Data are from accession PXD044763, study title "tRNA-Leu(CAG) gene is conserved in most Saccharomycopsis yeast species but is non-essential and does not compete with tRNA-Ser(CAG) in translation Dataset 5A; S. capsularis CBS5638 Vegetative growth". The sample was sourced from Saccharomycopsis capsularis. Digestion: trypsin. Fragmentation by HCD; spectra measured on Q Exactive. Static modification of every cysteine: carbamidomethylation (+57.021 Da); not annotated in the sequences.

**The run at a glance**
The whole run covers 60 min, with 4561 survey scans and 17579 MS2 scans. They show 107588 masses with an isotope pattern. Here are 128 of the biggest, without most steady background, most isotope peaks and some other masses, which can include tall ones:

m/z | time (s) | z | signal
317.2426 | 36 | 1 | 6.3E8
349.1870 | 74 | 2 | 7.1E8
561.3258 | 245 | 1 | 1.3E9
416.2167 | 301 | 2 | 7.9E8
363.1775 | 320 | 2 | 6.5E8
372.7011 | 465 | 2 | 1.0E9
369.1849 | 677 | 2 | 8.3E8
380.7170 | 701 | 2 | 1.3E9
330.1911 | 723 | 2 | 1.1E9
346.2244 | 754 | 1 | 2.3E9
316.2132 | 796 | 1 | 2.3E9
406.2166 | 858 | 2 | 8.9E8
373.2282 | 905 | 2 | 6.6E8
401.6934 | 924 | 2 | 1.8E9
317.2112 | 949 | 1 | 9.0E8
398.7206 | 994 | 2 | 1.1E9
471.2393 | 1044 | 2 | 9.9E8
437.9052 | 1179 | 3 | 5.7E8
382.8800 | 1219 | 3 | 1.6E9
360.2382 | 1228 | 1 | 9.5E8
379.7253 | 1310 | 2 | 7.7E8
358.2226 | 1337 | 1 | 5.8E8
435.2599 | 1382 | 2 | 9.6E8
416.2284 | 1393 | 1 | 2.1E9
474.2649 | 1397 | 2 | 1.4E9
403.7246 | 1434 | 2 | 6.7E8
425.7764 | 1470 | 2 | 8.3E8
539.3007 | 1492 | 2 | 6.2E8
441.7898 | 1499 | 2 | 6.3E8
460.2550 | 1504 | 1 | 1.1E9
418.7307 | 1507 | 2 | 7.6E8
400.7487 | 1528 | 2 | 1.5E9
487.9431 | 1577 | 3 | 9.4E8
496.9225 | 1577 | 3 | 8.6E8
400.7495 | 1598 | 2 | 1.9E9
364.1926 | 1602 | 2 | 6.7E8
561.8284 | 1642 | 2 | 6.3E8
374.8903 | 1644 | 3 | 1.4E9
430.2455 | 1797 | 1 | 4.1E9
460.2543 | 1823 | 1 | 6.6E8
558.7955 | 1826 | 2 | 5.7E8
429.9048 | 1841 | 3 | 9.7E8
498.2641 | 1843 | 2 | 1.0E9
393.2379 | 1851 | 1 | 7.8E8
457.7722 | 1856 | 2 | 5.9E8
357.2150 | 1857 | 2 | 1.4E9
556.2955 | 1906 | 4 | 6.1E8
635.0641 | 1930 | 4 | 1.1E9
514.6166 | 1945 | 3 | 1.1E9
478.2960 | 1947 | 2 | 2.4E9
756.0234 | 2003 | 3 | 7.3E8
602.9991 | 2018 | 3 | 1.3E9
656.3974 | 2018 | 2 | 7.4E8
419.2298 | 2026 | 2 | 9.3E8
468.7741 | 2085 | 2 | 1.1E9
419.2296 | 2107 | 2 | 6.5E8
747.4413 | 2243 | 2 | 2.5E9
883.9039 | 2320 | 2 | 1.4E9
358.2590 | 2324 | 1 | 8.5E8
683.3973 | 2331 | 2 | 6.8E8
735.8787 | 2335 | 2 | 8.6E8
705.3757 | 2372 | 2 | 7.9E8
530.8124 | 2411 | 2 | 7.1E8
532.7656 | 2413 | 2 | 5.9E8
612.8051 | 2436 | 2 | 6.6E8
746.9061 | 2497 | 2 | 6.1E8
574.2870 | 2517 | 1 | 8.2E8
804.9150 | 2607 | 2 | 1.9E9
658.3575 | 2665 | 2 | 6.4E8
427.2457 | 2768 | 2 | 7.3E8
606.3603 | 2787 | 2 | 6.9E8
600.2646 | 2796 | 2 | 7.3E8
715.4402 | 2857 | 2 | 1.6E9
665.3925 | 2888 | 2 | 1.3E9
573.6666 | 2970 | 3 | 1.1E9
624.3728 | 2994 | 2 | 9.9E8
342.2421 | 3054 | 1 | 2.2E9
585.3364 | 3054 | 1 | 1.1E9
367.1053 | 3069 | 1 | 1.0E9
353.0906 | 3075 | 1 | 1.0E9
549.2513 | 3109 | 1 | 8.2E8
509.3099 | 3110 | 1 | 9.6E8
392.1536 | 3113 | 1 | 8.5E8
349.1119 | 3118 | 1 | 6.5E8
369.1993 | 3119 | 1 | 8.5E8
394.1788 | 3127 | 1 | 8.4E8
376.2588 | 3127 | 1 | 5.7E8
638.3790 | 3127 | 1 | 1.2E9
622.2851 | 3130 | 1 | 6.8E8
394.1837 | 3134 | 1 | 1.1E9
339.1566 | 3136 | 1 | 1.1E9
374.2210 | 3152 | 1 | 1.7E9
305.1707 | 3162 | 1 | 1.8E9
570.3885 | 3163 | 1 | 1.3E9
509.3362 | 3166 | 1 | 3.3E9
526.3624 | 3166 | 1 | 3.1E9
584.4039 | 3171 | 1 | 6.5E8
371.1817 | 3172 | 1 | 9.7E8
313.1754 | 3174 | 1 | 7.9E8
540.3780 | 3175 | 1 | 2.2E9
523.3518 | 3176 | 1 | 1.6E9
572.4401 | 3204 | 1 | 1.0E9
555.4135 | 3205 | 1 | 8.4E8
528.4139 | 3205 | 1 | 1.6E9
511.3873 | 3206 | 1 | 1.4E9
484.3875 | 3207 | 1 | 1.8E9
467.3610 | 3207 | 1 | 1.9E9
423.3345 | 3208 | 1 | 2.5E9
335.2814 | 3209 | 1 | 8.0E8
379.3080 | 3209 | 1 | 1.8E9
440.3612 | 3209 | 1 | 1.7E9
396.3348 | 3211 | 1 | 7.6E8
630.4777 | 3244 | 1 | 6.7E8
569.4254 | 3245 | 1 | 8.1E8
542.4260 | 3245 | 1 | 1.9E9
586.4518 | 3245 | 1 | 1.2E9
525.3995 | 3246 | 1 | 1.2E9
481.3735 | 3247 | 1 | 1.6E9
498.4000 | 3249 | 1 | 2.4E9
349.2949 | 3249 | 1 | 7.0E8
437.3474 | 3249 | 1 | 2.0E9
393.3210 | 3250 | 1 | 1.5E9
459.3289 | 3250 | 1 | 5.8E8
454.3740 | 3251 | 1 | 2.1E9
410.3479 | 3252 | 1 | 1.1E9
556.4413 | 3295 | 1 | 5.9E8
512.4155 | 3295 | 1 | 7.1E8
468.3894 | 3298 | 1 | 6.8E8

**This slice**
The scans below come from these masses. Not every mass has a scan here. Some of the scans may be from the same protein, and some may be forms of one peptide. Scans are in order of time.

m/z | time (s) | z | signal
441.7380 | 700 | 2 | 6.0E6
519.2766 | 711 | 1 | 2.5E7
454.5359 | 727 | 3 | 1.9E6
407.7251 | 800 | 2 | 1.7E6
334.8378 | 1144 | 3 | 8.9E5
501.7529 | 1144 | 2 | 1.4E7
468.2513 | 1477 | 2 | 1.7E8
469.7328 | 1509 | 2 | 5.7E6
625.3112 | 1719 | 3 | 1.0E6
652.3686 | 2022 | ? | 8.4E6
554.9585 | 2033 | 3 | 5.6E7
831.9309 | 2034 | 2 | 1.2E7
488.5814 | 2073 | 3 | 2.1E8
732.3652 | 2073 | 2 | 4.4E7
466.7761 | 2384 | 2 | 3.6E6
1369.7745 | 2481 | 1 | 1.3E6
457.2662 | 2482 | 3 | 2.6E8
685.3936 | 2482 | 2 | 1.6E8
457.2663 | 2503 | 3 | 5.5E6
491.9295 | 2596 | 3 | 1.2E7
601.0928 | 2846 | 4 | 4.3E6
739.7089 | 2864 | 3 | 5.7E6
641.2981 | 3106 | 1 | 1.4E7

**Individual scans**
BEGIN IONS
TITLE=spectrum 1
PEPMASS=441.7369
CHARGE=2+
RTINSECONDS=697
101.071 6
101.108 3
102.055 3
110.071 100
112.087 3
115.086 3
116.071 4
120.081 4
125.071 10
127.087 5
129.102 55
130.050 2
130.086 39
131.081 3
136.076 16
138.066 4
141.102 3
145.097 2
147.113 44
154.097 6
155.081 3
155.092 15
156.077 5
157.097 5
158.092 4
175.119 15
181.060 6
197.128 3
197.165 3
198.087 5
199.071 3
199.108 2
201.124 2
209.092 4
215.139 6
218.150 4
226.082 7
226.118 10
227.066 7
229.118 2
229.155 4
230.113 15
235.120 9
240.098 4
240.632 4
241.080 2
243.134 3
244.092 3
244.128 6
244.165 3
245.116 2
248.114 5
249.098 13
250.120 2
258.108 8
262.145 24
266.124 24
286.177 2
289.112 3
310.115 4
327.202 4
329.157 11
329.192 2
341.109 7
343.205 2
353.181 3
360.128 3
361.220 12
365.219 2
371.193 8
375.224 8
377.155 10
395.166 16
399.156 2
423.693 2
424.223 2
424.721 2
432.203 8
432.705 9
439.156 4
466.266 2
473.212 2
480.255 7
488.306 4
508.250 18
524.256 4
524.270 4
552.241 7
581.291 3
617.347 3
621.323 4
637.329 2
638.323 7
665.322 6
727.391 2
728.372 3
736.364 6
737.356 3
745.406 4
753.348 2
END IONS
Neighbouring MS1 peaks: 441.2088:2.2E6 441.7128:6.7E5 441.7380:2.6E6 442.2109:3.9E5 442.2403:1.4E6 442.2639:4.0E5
Assigned peaks: -
Leading candidate: unknown

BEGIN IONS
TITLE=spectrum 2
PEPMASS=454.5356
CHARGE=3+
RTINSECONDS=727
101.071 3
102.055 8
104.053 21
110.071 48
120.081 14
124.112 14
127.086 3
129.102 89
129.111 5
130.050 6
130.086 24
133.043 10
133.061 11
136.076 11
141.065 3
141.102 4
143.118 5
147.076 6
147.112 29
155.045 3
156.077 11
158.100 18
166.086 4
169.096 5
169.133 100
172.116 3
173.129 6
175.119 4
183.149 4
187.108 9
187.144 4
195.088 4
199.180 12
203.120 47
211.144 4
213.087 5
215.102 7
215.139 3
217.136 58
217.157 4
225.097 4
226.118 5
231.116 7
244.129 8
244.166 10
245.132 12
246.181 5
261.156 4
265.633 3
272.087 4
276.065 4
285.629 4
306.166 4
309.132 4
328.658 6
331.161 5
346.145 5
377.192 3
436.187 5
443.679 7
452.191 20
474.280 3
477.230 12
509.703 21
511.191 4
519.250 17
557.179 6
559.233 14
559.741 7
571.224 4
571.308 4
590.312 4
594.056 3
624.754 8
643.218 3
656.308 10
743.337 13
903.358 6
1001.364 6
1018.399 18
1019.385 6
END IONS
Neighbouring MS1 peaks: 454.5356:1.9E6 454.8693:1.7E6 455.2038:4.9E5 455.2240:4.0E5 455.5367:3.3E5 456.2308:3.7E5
Assigned peaks: 147.112 (y(1)+ +K); 261.156 (y(2)+ +N); 519.250 (y(5)+ +GNS); 656.308 (y(6)+ +H); 328.658 (y(6)++); 743.337 (y(7)+ +S); 903.358 (y(8)+ +C); 452.191 (y(8)++); 1018.399 (y(9)+ +D); 509.703 (y(9)++); 559.233 (y(10)++ +V); 624.754 (y(11)++ +M); 245.132 (b(2)+ +LM); 129.102 (y(1)-H2O+); 130.086 (y(1)-NH3+); 244.129 (y(2)-NH3+); 331.161 (y(3)-NH3+); 166.086 (y(3)-NH3++); 443.679 (y(8)-NH3++); 1001.364 (y(9)-NH3+); 217.136 (a(2)+); 309.132 (internal HGN); 346.145 (internal MVD); 104.053 (imm(M)); 110.071 (imm(H)); 133.043 (imm(C(cam)))
Leading candidate: LMVDCSHGNSNK, very high

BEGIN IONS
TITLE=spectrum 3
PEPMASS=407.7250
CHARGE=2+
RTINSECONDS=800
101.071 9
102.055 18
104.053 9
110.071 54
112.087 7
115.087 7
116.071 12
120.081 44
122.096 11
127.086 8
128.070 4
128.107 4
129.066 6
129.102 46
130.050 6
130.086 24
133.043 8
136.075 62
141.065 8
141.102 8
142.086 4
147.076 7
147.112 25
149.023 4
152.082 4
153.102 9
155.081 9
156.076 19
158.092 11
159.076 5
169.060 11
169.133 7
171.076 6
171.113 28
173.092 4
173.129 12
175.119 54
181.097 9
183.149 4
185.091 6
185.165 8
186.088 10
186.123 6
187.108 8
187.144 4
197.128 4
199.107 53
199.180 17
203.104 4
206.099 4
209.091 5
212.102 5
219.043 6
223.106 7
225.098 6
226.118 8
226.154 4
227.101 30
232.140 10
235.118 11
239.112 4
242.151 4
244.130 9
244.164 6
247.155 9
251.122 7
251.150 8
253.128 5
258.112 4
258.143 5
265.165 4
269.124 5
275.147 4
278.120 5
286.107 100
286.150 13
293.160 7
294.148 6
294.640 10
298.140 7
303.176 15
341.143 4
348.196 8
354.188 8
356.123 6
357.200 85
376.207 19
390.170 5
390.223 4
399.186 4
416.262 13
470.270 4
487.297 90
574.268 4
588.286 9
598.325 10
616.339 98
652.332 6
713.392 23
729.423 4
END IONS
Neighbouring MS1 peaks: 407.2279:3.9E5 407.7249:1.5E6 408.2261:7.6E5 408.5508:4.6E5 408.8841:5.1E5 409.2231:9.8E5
Assigned peaks: 175.119 (y(1)+ +R); 303.176 (y(2)+ +Q); 416.262 (y(3)+ +L); 487.297 (y(4)+ +A); 616.339 (y(5)+ +E); 713.392 (y(6)+ +P); 357.200 (y(6)++); 199.107 (b(2)+ +TP); 399.186 (b(4)+ +EA); 158.092 (y(1)-NH3+); 286.150 (y(2)-NH3+); 470.270 (y(4)-NH3+); 598.325 (y(5)-H2O+); 348.196 (y(6)-H2O++); 181.097 (b(2)-H2O+); 171.113 (a(2)+); 298.140 (internal PEA); 101.071 (imm(Q)); 102.055 (imm(E)); 112.087 (imm(R-NH3))
Leading candidate: TPEALQR, very high

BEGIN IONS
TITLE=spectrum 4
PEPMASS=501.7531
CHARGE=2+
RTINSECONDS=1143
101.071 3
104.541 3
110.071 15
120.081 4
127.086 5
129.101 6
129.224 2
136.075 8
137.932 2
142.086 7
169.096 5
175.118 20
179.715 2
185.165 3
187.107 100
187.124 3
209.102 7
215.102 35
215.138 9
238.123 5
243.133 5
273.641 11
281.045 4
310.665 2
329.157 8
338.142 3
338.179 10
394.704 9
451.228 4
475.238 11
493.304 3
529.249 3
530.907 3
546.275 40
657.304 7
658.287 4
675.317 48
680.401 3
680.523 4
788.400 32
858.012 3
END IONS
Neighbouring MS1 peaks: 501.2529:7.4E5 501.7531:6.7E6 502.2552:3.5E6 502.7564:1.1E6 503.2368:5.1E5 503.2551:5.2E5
Assigned peaks: 175.118 (y(1)+ +R); 338.179 (y(2)+ +Y); 475.238 (y(3)+ +H); 546.275 (y(4)+ +A); 273.641 (y(4)++); 675.317 (y(5)+ +E); 788.400 (y(6)+ +I); 394.704 (y(6)++); 215.102 (b(2)+ +DV); 529.249 (y(4)-NH3+); 657.304 (y(5)-H2O+); 658.287 (y(5)-NH3+); 329.157 (y(5)-H2O++); 187.107 (a(2)+); 209.102 (internal AH); 215.138 (internal IE-CO); 243.133 (internal IE); 338.142 (internal EAH); 451.228 (internal IEAH); 110.071 (imm(H)); 136.075 (imm(Y))
Leading candidate: DVIEAHYR, very high

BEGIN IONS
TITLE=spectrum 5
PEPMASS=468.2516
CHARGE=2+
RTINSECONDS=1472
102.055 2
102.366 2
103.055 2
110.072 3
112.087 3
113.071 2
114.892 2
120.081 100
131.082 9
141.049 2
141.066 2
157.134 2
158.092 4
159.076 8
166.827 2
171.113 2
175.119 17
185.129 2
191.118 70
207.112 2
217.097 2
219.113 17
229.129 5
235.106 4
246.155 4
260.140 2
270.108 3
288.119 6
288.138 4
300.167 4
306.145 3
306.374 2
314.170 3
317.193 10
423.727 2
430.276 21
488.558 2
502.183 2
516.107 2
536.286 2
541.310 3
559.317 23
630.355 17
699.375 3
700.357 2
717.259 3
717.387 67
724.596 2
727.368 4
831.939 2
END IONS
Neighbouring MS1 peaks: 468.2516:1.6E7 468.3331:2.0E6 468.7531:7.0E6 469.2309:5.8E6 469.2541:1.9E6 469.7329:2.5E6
Assigned peaks: 175.119 (y(1)+ +R); 246.155 (y(2)+ +A); 317.193 (y(3)+ +A); 430.276 (y(4)+ +L); 559.317 (y(5)+ +E); 630.355 (y(6)+ +A); 717.387 (y(7)+ +S); 219.113 (b(2)+ +AF); 306.145 (b(3)+ +S); 158.092 (y(1)-NH3+); 229.129 (y(2)-NH3+); 300.167 (y(3)-NH3+); 541.310 (y(5)-H2O+); 699.375 (y(7)-H2O+); 700.357 (y(7)-NH3+); 423.727 (y(8)-H2O++); 191.118 (a(2)+); 131.082 (internal SA-CO); 141.066 (internal SA-H2O); 157.134 (internal LA-CO); 159.076 (internal SA); 185.129 (internal LA); 207.112 (internal FS-CO); 217.097 (internal FS-H2O); 235.106 (internal FS); 270.108 (internal SAE-H2O); 288.119 (internal SAE); 314.170 (internal AEL); 102.055 (imm(E)); 112.087 (imm(R-NH3)); 120.081 (imm(F))
Leading candidate: AFSAELAAR, very high

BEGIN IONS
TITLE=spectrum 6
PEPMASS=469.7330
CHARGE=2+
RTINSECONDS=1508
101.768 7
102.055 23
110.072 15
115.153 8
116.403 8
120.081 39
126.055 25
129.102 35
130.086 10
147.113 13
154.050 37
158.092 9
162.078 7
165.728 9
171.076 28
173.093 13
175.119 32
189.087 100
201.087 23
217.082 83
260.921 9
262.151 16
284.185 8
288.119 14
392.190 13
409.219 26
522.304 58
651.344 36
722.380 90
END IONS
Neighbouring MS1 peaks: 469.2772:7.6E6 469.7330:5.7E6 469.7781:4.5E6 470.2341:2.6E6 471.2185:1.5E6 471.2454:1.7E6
Assigned peaks: 175.119 (y(1)+ +R); 262.151 (y(2)+ +S); 409.219 (y(3)+ +F); 522.304 (y(4)+ +L); 651.344 (y(5)+ +E); 722.380 (y(6)+ +A); 217.082 (b(2)+ +SE); 288.119 (b(3)+ +A); 158.092 (y(1)-NH3+); 392.190 (y(3)-NH3+); 189.087 (a(2)+); 173.093 (internal EA-CO); 201.087 (internal EA); 102.055 (imm(E)); 120.081 (imm(F))
Leading candidate: SEAELFSR, very high

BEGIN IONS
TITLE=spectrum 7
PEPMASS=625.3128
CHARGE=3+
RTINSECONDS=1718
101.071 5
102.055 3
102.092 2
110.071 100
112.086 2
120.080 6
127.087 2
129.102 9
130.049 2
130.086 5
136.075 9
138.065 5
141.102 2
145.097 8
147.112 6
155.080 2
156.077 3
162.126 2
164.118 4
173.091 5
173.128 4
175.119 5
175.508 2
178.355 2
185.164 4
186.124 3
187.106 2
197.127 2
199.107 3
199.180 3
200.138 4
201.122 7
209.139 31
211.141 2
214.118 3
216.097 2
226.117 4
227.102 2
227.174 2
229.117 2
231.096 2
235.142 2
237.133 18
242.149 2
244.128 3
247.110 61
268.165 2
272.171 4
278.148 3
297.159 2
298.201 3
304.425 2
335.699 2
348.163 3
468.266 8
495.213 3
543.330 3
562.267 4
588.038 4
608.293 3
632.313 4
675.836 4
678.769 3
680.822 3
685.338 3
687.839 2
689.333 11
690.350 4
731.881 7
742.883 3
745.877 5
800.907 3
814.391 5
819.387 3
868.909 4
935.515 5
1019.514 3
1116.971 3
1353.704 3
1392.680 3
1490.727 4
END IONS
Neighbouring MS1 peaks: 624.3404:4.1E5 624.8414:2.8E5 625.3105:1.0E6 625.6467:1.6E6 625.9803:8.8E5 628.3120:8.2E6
Assigned peaks: 247.110 (y(2)+ +PM); 690.350 (y(12)++); 819.387 (y(14)++ +EE); 868.909 (y(15)++ +V); 237.133 (b(2)+ +HV); 495.213 (b(4)+ +EE); 608.293 (b(5)+ +L); 632.313 (b(11)++); 689.333 (b(12)++ +N); 745.877 (b(13)++ +L); 814.391 (b(14)++ +H); 1490.727 (y(13)-H2O+); 348.163 (b(3)-H2O+); 680.822 (b(12)-NH3++); 209.139 (a(2)+); 201.122 (internal VE-CO); 227.174 (internal LI); 229.117 (internal VE); 102.055 (imm(E)); 110.071 (imm(H)); 112.086 (imm(R-NH3))
Leading candidate: HVEELIDRSPSNLHPM, moderate

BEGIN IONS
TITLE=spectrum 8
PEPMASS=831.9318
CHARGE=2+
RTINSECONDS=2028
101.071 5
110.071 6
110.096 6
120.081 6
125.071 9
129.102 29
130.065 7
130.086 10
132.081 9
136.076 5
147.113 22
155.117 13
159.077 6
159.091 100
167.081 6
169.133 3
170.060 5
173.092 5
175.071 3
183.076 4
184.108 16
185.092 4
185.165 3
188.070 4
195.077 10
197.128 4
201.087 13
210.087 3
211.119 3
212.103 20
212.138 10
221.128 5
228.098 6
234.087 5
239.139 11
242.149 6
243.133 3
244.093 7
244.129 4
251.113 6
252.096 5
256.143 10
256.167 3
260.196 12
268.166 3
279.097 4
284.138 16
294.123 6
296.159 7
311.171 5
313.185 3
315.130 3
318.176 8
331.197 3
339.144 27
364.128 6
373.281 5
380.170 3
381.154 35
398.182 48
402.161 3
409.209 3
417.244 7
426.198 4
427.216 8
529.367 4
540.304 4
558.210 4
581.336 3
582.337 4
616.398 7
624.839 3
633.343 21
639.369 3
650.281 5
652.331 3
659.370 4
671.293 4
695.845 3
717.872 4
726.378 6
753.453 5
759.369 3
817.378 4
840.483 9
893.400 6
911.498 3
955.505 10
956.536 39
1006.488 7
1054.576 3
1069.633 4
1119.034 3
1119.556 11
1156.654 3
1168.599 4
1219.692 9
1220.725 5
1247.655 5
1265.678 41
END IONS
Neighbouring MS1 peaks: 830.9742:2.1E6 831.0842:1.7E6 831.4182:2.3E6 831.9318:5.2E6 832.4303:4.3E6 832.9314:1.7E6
Assigned peaks: 147.113 (y(1)+ +K); 260.196 (y(2)+ +L); 373.281 (y(3)+ +L); 529.367 (y(5)+ +GV); 616.398 (y(6)+ +S); 753.453 (y(7)+ +H); 840.483 (y(8)+ +S); 955.505 (y(9)+ +D); 1054.576 (y(10)+ +V); 1265.678 (y(12)+ +PN); 633.343 (y(12)++); 726.378 (y(13)++ +W); 212.103 (b(2)+ +NP); 398.182 (b(3)+ +W); 129.102 (y(1)-H2O+); 130.086 (y(1)-NH3+); 1247.655 (y(12)-H2O+); 624.839 (y(12)-NH3++); 717.872 (y(13)-NH3++); 195.077 (b(2)-NH3+); 380.170 (b(3)-H2O+); 381.154 (b(3)-NH3+); 184.108 (a(2)+); 244.129 (internal SGV); 256.143 (internal PW-CO); 284.138 (internal PW); 311.171 (internal PNV); 426.198 (internal PNVD); 650.281 (internal PNVDSH); 110.071 (imm(H)); 159.091 (imm(W))
Leading candidate: NPWPNVDSHSGVLLK, very high

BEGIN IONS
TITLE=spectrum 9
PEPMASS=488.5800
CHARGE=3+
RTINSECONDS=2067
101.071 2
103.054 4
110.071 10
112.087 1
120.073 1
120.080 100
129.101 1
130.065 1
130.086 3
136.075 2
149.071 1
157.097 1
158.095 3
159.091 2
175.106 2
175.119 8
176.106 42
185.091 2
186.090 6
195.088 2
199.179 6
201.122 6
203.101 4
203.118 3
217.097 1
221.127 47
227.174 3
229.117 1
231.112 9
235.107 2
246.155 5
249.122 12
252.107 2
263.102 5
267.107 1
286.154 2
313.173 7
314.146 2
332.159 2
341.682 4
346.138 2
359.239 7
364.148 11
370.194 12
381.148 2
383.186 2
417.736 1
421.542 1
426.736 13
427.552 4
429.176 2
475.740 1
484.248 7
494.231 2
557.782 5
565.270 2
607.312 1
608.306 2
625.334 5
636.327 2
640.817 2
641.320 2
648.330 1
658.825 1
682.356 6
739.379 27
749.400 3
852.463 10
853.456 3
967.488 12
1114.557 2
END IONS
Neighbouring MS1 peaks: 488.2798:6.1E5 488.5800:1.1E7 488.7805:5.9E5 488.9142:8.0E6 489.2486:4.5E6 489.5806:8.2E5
Assigned peaks: 175.119 (y(1)+ +R); 246.155 (y(2)+ +A); 359.239 (y(3)+ +L); 625.334 (y(5)+ +HE); 313.173 (y(5)++); 682.356 (y(6)+ +G); 341.682 (y(6)++); 739.379 (y(7)+ +G); 370.194 (y(7)++); 852.463 (y(8)+ +L); 426.736 (y(8)++); 967.488 (y(9)+ +D); 484.248 (y(9)++); 1114.557 (y(10)+ +F); 557.782 (y(10)++); 608.306 (y(11)++ +T); 658.825 (y(12)++ +T); 249.122 (b(2)+ +FT); 475.740 (y(9)-NH3++); 231.112 (b(2)-H2O+); 332.159 (b(3)-H2O+); 221.127 (a(2)+); 175.106 (internal TT-CO); 185.091 (internal TT-H2O); 195.088 (internal GH); 201.122 (internal DL-CO); 203.101 (internal TT); 229.117 (internal DL); 235.107 (internal FD-CO); 252.107 (internal GGH); 263.102 (internal FD); 267.107 (internal HE); 346.138 (internal TFD-H2O); 364.148 (internal TFD); 381.148 (internal GGHE); 110.071 (imm(H)); 112.087 (imm(R-NH3)); 120.080 (imm(F))
Leading candidate: FTTFDLGGHELAR, very high

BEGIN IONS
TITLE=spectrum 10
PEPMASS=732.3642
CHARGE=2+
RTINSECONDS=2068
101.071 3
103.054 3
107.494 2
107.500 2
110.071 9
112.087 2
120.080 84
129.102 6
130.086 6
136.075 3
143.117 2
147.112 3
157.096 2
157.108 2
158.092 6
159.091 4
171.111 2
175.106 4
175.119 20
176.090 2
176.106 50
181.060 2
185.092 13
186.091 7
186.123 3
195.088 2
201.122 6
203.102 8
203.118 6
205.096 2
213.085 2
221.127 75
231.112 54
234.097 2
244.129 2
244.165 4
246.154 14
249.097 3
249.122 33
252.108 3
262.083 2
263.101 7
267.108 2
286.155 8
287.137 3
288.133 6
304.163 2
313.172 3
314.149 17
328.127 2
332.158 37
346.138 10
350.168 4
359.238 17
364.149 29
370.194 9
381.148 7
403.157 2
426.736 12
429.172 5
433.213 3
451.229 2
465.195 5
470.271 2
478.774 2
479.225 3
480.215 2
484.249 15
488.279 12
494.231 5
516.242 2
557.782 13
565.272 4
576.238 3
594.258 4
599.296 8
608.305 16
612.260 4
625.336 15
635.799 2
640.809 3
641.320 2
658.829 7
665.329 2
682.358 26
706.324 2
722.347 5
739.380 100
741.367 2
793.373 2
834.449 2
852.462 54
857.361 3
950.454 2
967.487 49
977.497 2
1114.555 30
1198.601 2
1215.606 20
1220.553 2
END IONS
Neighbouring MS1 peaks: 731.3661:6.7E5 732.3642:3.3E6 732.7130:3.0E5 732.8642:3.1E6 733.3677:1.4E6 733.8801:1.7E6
Same neutral mass as scan 9, at another charge and at about the same time. Shared peaks include scan 9's y(8)+, y(8)++, y(9)+, y(9)++, y(10)+, y(10)++, y(11)++ and y(12)++.
Assigned peaks: 175.119 (y(1)+ +R); 246.154 (y(2)+ +A); 359.238 (y(3)+ +L); 488.279 (y(4)+ +E); 625.336 (y(5)+ +H); 682.358 (y(6)+ +G); 739.380 (y(7)+ +G); 370.194 (y(7)++); 852.462 (y(8)+ +L); 426.736 (y(8)++); 967.487 (y(9)+ +D); 484.249 (y(9)++); 1114.555 (y(10)+ +F); 557.782 (y(10)++); 1215.606 (y(11)+ +T); 608.305 (y(11)++); 658.829 (y(12)++ +T); 249.122 (b(2)+ +FT); 350.168 (b(3)+ +T); 612.260 (b(5)+ +FD); 157.108 (y(1)-H2O+); 158.092 (y(1)-NH3+); 470.271 (y(4)-H2O+); 665.329 (y(6)-NH3+); 722.347 (y(7)-NH3+); 834.449 (y(8)-H2O+); 950.454 (y(9)-NH3+); 599.296 (y(11)-H2O++); 231.112 (b(2)-H2O+); 332.158 (b(3)-H2O+); 479.225 (b(4)-H2O+); 594.258 (b(5)-H2O+); 221.127 (a(2)+); 143.117 (internal LG-CO); 171.111 (internal LG); 175.106 (internal TT-CO); 185.092 (internal TT-H2O); 195.088 (internal GH); 203.102 (internal TT); 249.097 (internal HE-H2O); 252.108 (internal GGH); 263.101 (internal FD); 267.108 (internal HE); 346.138 (internal TFD-H2O); 364.149 (internal TFD); 381.148 (internal GGHE); 451.229 (internal HELA); 465.195 (internal TTFD); 110.071 (imm(H)); 112.087 (imm(R-NH3)); 120.080 (imm(F))
Leading candidate: FTTFDLGGHELAR, very high

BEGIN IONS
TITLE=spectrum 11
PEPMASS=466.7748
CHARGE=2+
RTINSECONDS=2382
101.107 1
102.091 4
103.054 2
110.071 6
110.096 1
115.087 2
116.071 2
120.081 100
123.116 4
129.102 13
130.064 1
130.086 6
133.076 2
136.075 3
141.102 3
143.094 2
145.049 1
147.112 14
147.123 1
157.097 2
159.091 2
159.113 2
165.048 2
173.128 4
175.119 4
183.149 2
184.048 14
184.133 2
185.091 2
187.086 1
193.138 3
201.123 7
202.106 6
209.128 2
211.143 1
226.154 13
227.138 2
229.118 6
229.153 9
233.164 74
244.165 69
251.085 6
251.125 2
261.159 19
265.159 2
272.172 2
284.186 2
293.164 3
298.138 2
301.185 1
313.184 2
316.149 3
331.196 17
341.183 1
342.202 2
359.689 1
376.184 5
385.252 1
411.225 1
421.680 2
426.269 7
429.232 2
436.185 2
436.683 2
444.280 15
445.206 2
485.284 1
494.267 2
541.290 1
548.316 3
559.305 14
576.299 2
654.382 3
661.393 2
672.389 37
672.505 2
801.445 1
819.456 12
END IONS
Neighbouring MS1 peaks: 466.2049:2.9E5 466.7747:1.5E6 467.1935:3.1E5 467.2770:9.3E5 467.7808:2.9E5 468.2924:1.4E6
Assigned peaks: 147.112 (y(1)+ +K); 244.165 (y(2)+ +P); 331.196 (y(3)+ +S); 444.280 (y(4)+ +I); 672.389 (y(6)+ +DL); 819.456 (y(7)+ +F); 261.159 (b(2)+ +LF); 376.184 (b(3)+ +D); 129.102 (y(1)-H2O+); 130.086 (y(1)-NH3+); 226.154 (y(2)-H2O+); 227.138 (y(2)-NH3+); 313.184 (y(3)-H2O+); 426.269 (y(4)-H2O+); 654.382 (y(6)-H2O+); 801.445 (y(7)-H2O+); 233.164 (a(2)+); 157.097 (internal SP-CO); 173.128 (internal IS-CO); 185.091 (internal SP); 201.123 (internal IS); 229.118 (internal DL); 342.202 (internal DLI); 429.232 (internal DLIS); 101.107 (imm(K)); 120.081 (imm(F))
Leading candidate: LFDLISPK, very high

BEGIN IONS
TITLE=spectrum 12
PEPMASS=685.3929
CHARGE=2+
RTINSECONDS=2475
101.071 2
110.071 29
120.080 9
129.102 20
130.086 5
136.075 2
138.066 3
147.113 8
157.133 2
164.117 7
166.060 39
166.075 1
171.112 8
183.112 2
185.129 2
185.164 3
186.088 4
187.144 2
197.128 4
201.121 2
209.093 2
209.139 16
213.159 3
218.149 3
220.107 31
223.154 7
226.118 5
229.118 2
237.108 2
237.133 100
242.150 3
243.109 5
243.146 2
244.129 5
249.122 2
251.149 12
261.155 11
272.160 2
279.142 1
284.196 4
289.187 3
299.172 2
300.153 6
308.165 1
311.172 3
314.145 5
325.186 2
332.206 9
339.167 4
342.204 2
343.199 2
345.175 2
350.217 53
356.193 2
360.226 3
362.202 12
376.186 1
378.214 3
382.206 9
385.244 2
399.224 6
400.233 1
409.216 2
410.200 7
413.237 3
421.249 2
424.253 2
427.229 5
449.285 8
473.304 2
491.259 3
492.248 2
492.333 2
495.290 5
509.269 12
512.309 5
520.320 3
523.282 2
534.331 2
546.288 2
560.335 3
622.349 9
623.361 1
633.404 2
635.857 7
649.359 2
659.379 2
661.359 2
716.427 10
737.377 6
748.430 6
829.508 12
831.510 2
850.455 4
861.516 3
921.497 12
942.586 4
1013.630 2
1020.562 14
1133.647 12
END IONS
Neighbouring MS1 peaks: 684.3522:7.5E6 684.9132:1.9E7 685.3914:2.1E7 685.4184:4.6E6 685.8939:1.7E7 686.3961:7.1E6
Assigned peaks: 147.113 (y(1)+ +K); 261.155 (y(2)+ +N); 362.202 (y(3)+ +T); 509.269 (y(4)+ +F); 622.349 (y(5)+ +I); 737.377 (y(6)+ +D); 850.455 (y(7)+ +I); 921.497 (y(8)+ +A); 1020.562 (y(9)+ +V); 1133.647 (y(10)+ +L); 635.857 (y(11)++ +H); 237.133 (b(2)+ +VH); 350.217 (b(3)+ +L); 449.285 (b(4)+ +V); 520.320 (b(5)+ +A); 633.404 (b(6)+ +I); 748.430 (b(7)+ +D); 861.516 (b(8)+ +I); 129.102 (y(1)-H2O+); 130.086 (y(1)-NH3+); 244.129 (y(2)-NH3+); 345.175 (y(3)-NH3+); 491.259 (y(4)-H2O+); 492.248 (y(4)-NH3+); 332.206 (b(3)-H2O+); 209.139 (a(2)+); 157.133 (internal AI-CO); 185.129 (internal AI); 185.164 (internal LV-CO); 201.121 (internal ID-CO); 213.159 (internal LV); 223.154 (internal HL-CO); 229.118 (internal ID); 249.122 (internal FT); 251.149 (internal HL); 284.196 (internal LVA); 300.153 (internal AID); 376.186 (internal DIF); 399.224 (internal VAID); 413.237 (internal AIDI); 110.071 (imm(H)); 120.080 (imm(F))
Leading candidate: VHLVAIDIFTNK, very high
Probably co-isolated: LGANAILGVSLAAAK [z=2] - 171.112 (b(2)+); 218.149 (y(2)+); 242.150 (b(3)+); 289.187 (y(3)+); 356.193 (b(4)+); 427.229 (b(5)+); 473.304 (y(5)+); 560.335 (y(6)+); 716.427 (y(8)+); 829.508 (y(9)+); 942.586 (y(10)+); 1013.630 (y(11)+)

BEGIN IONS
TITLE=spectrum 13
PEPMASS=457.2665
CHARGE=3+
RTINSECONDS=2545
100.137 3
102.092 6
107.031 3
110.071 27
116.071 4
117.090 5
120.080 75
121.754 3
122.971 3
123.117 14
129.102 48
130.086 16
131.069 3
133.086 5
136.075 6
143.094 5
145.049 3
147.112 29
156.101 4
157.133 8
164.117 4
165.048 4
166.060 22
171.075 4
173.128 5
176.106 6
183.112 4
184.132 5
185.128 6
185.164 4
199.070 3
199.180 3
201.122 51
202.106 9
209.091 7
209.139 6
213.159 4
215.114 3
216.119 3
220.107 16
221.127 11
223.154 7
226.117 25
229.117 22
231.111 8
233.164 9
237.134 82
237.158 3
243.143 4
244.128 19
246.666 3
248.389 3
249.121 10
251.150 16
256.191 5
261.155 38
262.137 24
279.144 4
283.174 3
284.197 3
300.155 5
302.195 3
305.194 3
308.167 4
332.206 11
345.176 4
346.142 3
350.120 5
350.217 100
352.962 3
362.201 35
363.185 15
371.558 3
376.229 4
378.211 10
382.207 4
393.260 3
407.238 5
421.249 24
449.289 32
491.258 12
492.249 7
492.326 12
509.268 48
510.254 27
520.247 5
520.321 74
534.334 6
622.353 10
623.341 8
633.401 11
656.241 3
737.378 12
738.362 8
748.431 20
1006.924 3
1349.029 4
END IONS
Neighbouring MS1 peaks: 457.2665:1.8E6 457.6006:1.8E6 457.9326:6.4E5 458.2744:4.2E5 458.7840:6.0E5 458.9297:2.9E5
The same neutral mass as scan 12, in a different charge state. Recurring here: that scan's b(6)+, b(7)+, y(1)+, y(2)+, y(3)+, y(4)+, y(5)+ and y(6)+.
Assigned peaks: 147.112 (y(1)+ +K); 261.155 (y(2)+ +N); 362.201 (y(3)+ +T); 509.268 (y(4)+ +F); 622.353 (y(5)+ +I); 737.378 (y(6)+ +D); 237.134 (b(2)+ +VH); 350.217 (b(3)+ +L); 449.289 (b(4)+ +V); 520.321 (b(5)+ +A); 633.401 (b(6)+ +I); 748.431 (b(7)+ +D); 129.102 (y(1)-H2O+); 130.086 (y(1)-NH3+); 243.143 (y(2)-H2O+); 244.128 (y(2)-NH3+); 345.176 (y(3)-NH3+); 491.258 (y(4)-H2O+); 332.206 (b(3)-H2O+); 209.139 (a(2)+); 492.326 (a(5)+); 157.133 (internal AI-CO); 185.128 (internal AI); 185.164 (internal LV-CO); 201.122 (internal ID-CO); 213.159 (internal LV); 221.127 (internal FT-CO); 223.154 (internal HL-CO); 229.117 (internal ID); 231.111 (internal FT-H2O); 249.121 (internal FT); 251.150 (internal HL); 284.197 (internal LVA); 300.155 (internal AID); 110.071 (imm(H)); 120.080 (imm(F))
Leading candidate: VHLVAIDIFTNK, very high

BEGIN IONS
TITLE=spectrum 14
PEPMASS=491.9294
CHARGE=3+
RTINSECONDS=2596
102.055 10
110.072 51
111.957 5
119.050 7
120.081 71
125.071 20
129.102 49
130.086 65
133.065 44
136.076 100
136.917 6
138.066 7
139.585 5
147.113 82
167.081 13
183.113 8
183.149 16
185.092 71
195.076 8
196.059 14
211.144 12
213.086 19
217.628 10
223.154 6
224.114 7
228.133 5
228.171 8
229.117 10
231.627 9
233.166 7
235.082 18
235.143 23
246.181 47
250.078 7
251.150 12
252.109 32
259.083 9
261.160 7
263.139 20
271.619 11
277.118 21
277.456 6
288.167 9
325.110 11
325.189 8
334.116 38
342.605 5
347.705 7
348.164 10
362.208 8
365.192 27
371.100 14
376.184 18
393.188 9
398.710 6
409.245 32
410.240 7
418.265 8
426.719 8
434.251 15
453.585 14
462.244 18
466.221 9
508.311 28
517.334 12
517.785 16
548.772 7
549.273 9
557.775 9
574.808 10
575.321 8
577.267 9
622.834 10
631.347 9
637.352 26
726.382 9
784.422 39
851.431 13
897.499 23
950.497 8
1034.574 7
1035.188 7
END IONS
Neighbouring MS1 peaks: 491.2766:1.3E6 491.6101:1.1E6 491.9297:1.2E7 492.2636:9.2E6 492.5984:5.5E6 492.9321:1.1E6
Assigned peaks: 147.113 (y(1)+ +K); 246.181 (y(2)+ +V); 409.245 (y(3)+ +Y); 508.311 (y(4)+ +V); 637.352 (y(5)+ +E); 784.422 (y(6)+ +F); 897.499 (y(7)+ +L); 1034.574 (y(8)+ +H); 517.785 (y(8)++); 574.808 (y(9)++ +N); 631.347 (y(10)++ +I); 453.585 (y(11)+++ +P); 213.086 (b(2)+ +DP); 577.267 (b(5)+ +INH); 129.102 (y(1)-H2O+); 130.086 (y(1)-NH3+); 228.171 (y(2)-H2O+); 622.834 (y(10)-NH3++); 195.076 (b(2)-H2O+); 185.092 (a(2)+); 549.273 (a(5)+); 183.149 (internal PI-CO); 211.144 (internal PI); 223.154 (internal HL-CO); 224.114 (internal NH-CO); 228.133 (internal IN); 229.117 (internal EV); 233.166 (internal LF-CO); 235.143 (internal VY-CO); 251.150 (internal HL); 252.109 (internal NH); 261.160 (internal LF); 263.139 (internal VY); 277.118 (internal FE); 362.208 (internal VYV); 365.192 (internal INH); 376.184 (internal FEV); 462.244 (internal PINH); 102.055 (imm(E)); 110.072 (imm(H)); 120.081 (imm(F)); 136.076 (imm(Y))
Leading candidate: DPINHLFEVYVK, very high

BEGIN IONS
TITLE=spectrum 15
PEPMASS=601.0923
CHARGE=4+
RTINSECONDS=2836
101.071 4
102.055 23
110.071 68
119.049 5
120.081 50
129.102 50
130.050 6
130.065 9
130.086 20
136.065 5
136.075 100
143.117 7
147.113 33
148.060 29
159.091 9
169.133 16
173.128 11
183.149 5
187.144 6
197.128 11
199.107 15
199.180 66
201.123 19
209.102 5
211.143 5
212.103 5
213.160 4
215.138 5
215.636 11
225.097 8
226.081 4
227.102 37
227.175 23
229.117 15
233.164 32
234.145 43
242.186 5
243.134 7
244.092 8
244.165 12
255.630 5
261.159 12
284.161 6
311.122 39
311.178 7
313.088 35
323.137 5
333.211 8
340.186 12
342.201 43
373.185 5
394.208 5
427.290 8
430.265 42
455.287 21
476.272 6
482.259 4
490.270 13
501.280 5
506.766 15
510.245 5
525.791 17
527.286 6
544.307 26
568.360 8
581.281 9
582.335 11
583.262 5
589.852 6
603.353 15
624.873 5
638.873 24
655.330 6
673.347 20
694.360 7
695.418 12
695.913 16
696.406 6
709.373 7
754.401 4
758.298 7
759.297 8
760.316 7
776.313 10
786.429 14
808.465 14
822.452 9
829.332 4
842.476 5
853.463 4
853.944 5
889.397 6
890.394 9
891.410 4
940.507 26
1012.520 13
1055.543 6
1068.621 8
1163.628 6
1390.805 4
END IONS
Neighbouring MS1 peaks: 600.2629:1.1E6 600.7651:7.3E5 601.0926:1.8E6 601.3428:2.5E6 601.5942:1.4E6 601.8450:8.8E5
Assigned peaks: -
Leading candidate: none found

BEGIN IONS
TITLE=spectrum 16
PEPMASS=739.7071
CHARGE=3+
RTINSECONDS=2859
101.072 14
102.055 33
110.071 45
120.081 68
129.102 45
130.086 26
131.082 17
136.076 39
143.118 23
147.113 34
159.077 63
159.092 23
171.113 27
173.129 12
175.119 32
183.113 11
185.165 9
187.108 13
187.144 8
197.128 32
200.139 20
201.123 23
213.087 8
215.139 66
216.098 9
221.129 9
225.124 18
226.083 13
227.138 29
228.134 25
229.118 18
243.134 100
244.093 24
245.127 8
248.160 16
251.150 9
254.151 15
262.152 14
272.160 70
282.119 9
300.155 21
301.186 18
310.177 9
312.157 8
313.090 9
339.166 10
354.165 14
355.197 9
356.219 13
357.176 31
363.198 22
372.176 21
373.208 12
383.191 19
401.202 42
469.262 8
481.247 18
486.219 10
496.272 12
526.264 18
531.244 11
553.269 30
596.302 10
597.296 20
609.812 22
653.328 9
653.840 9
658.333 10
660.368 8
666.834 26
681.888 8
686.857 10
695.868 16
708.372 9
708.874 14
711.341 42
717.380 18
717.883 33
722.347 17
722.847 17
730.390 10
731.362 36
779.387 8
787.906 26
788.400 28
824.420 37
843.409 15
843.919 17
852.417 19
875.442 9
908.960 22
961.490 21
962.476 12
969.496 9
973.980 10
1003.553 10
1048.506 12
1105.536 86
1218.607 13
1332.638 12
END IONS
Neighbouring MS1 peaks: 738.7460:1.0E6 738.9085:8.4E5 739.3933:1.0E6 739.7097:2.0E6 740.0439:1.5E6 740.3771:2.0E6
Assigned peaks: 175.119 (y(1)+ +R); 262.152 (y(2)+ +S); 363.198 (y(3)+ +T); 526.264 (y(4)+ +Y); 597.296 (y(5)+ +A); 711.341 (y(6)+ +N); 824.420 (y(7)+ +L); 961.490 (y(8)+ +H); 481.247 (y(8)++); 1048.506 (y(9)+ +S); 1105.536 (y(10)+ +G); 553.269 (y(10)++); 1218.607 (y(11)+ +I); 609.812 (y(11)++); 666.834 (y(12)++ +N); 731.362 (y(13)++ +E); 787.906 (y(14)++ +I); 852.417 (y(15)++ +E); 908.960 (y(16)++ +L); 159.077 (b(2)+ +TG); 272.160 (b(3)+ +L); 401.202 (b(4)+ +E); 245.127 (y(2)-NH3+); 658.333 (y(12)-NH3++); 722.347 (y(13)-H2O++); 722.847 (y(13)-NH3++); 779.387 (y(14)-NH3++); 843.409 (y(15)-H2O++); 843.919 (y(15)-NH3++); 254.151 (b(3)-H2O+); 383.191 (b(4)-H2O+); 496.272 (b(5)-H2O+); 969.496 (b(18)-H2O++); 131.082 (a(2)+); 373.208 (a(4)+); 143.118 (internal GL-CO); 171.113 (internal GL); 200.139 (internal NI-CO); 215.139 (internal LE-CO); 216.098 (internal EN-CO); 225.124 (internal LE-H2O); 226.083 (internal EN-H2O); 228.134 (internal NI); 243.134 (internal LE); 244.093 (internal EN); 251.150 (internal HL); 282.119 (internal GSH); 300.155 (internal GLE); 339.166 (internal IEN-H2O); 354.165 (internal ELE-H2O); 356.219 (internal LEL); 357.176 (internal IEN); 372.176 (internal ELE); 486.219 (internal EIEN); 102.055 (imm(E)); 110.071 (imm(H)); 136.076 (imm(Y))
Leading candidate: TGLELEIENIGSHLNAYTSR, very high

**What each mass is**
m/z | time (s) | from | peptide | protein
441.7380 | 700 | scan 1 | unassigned | -
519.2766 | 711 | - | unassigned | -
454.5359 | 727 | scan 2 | LMVDCSHGNSNK | Phospho-2-dehydro-3-deoxyheptonate aldolase (A0AAV5QEW4)
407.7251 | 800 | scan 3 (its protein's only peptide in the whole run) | TPEALQR | Rab proteins geranylgeranyltransferase component A (A0AAV5QPE4) (rests on one peptide)
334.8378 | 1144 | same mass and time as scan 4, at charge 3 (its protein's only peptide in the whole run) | DVIEAHYR | Glutamine synthetase (A0AAV5QPD4) (rests on one peptide)
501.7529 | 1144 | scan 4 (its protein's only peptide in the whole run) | DVIEAHYR | Glutamine synthetase (A0AAV5QPD4) (rests on one peptide)
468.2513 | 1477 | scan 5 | AFSAELAAR | Citrate synthase (A0AAV5QSZ0)
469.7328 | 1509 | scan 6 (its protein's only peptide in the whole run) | SEAELFSR | Septin (A0AAV5QTF7) (rests on one peptide)
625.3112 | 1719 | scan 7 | HVEELIDRSPSNLHPM (uncertain) | Citrate synthase (A0AAV5QSZ0), if the peptide is right
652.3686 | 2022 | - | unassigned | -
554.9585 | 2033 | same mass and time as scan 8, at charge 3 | NPWPNVDSHSGVLLK | Citrate synthase (A0AAV5QSZ0)
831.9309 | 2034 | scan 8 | NPWPNVDSHSGVLLK | Citrate synthase (A0AAV5QSZ0)
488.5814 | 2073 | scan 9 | FTTFDLGGHELAR | Small COPII coat GTPase SAR1 (A0AAV5QQ84)
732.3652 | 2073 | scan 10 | FTTFDLGGHELAR | Small COPII coat GTPase SAR1 (A0AAV5QQ84)
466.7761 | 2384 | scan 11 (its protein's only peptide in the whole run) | LFDLISPK | Structural maintenance of chromosomes protein (A0AAV5QWK0) (rests on one peptide)
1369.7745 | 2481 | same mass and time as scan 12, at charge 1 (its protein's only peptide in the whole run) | VHLVAIDIFTNK | Eukaryotic translation initiation factor 5A (A0AAV5QQV7) (rests on one peptide)
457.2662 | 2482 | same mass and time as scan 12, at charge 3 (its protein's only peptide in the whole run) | VHLVAIDIFTNK | Eukaryotic translation initiation factor 5A (A0AAV5QQV7) (rests on one peptide)
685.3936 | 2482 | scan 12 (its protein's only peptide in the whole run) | VHLVAIDIFTNK | Eukaryotic translation initiation factor 5A (A0AAV5QQV7) (rests on one peptide)
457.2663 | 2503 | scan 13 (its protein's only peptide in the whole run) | VHLVAIDIFTNK | Eukaryotic translation initiation factor 5A (A0AAV5QQV7) (rests on one peptide)
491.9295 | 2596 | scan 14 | DPINHLFEVYVK | arginine--tRNA ligase (A0AAV5QK22)
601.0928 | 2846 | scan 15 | unassigned | -
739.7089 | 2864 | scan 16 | TGLELEIENIGSHLNAYTSR | mitochondrial processing peptidase (A0AAV5QP10)
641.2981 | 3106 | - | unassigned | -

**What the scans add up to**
- Scans 5 and 8: 2 peptides of Citrate synthase (DASC09_048470, A0AAV5QSZ0, Saccharomycopsis crataegensis). These scans cover residues 140-148 and 400-414 of its 470 residues. Scan 7 may belong here too.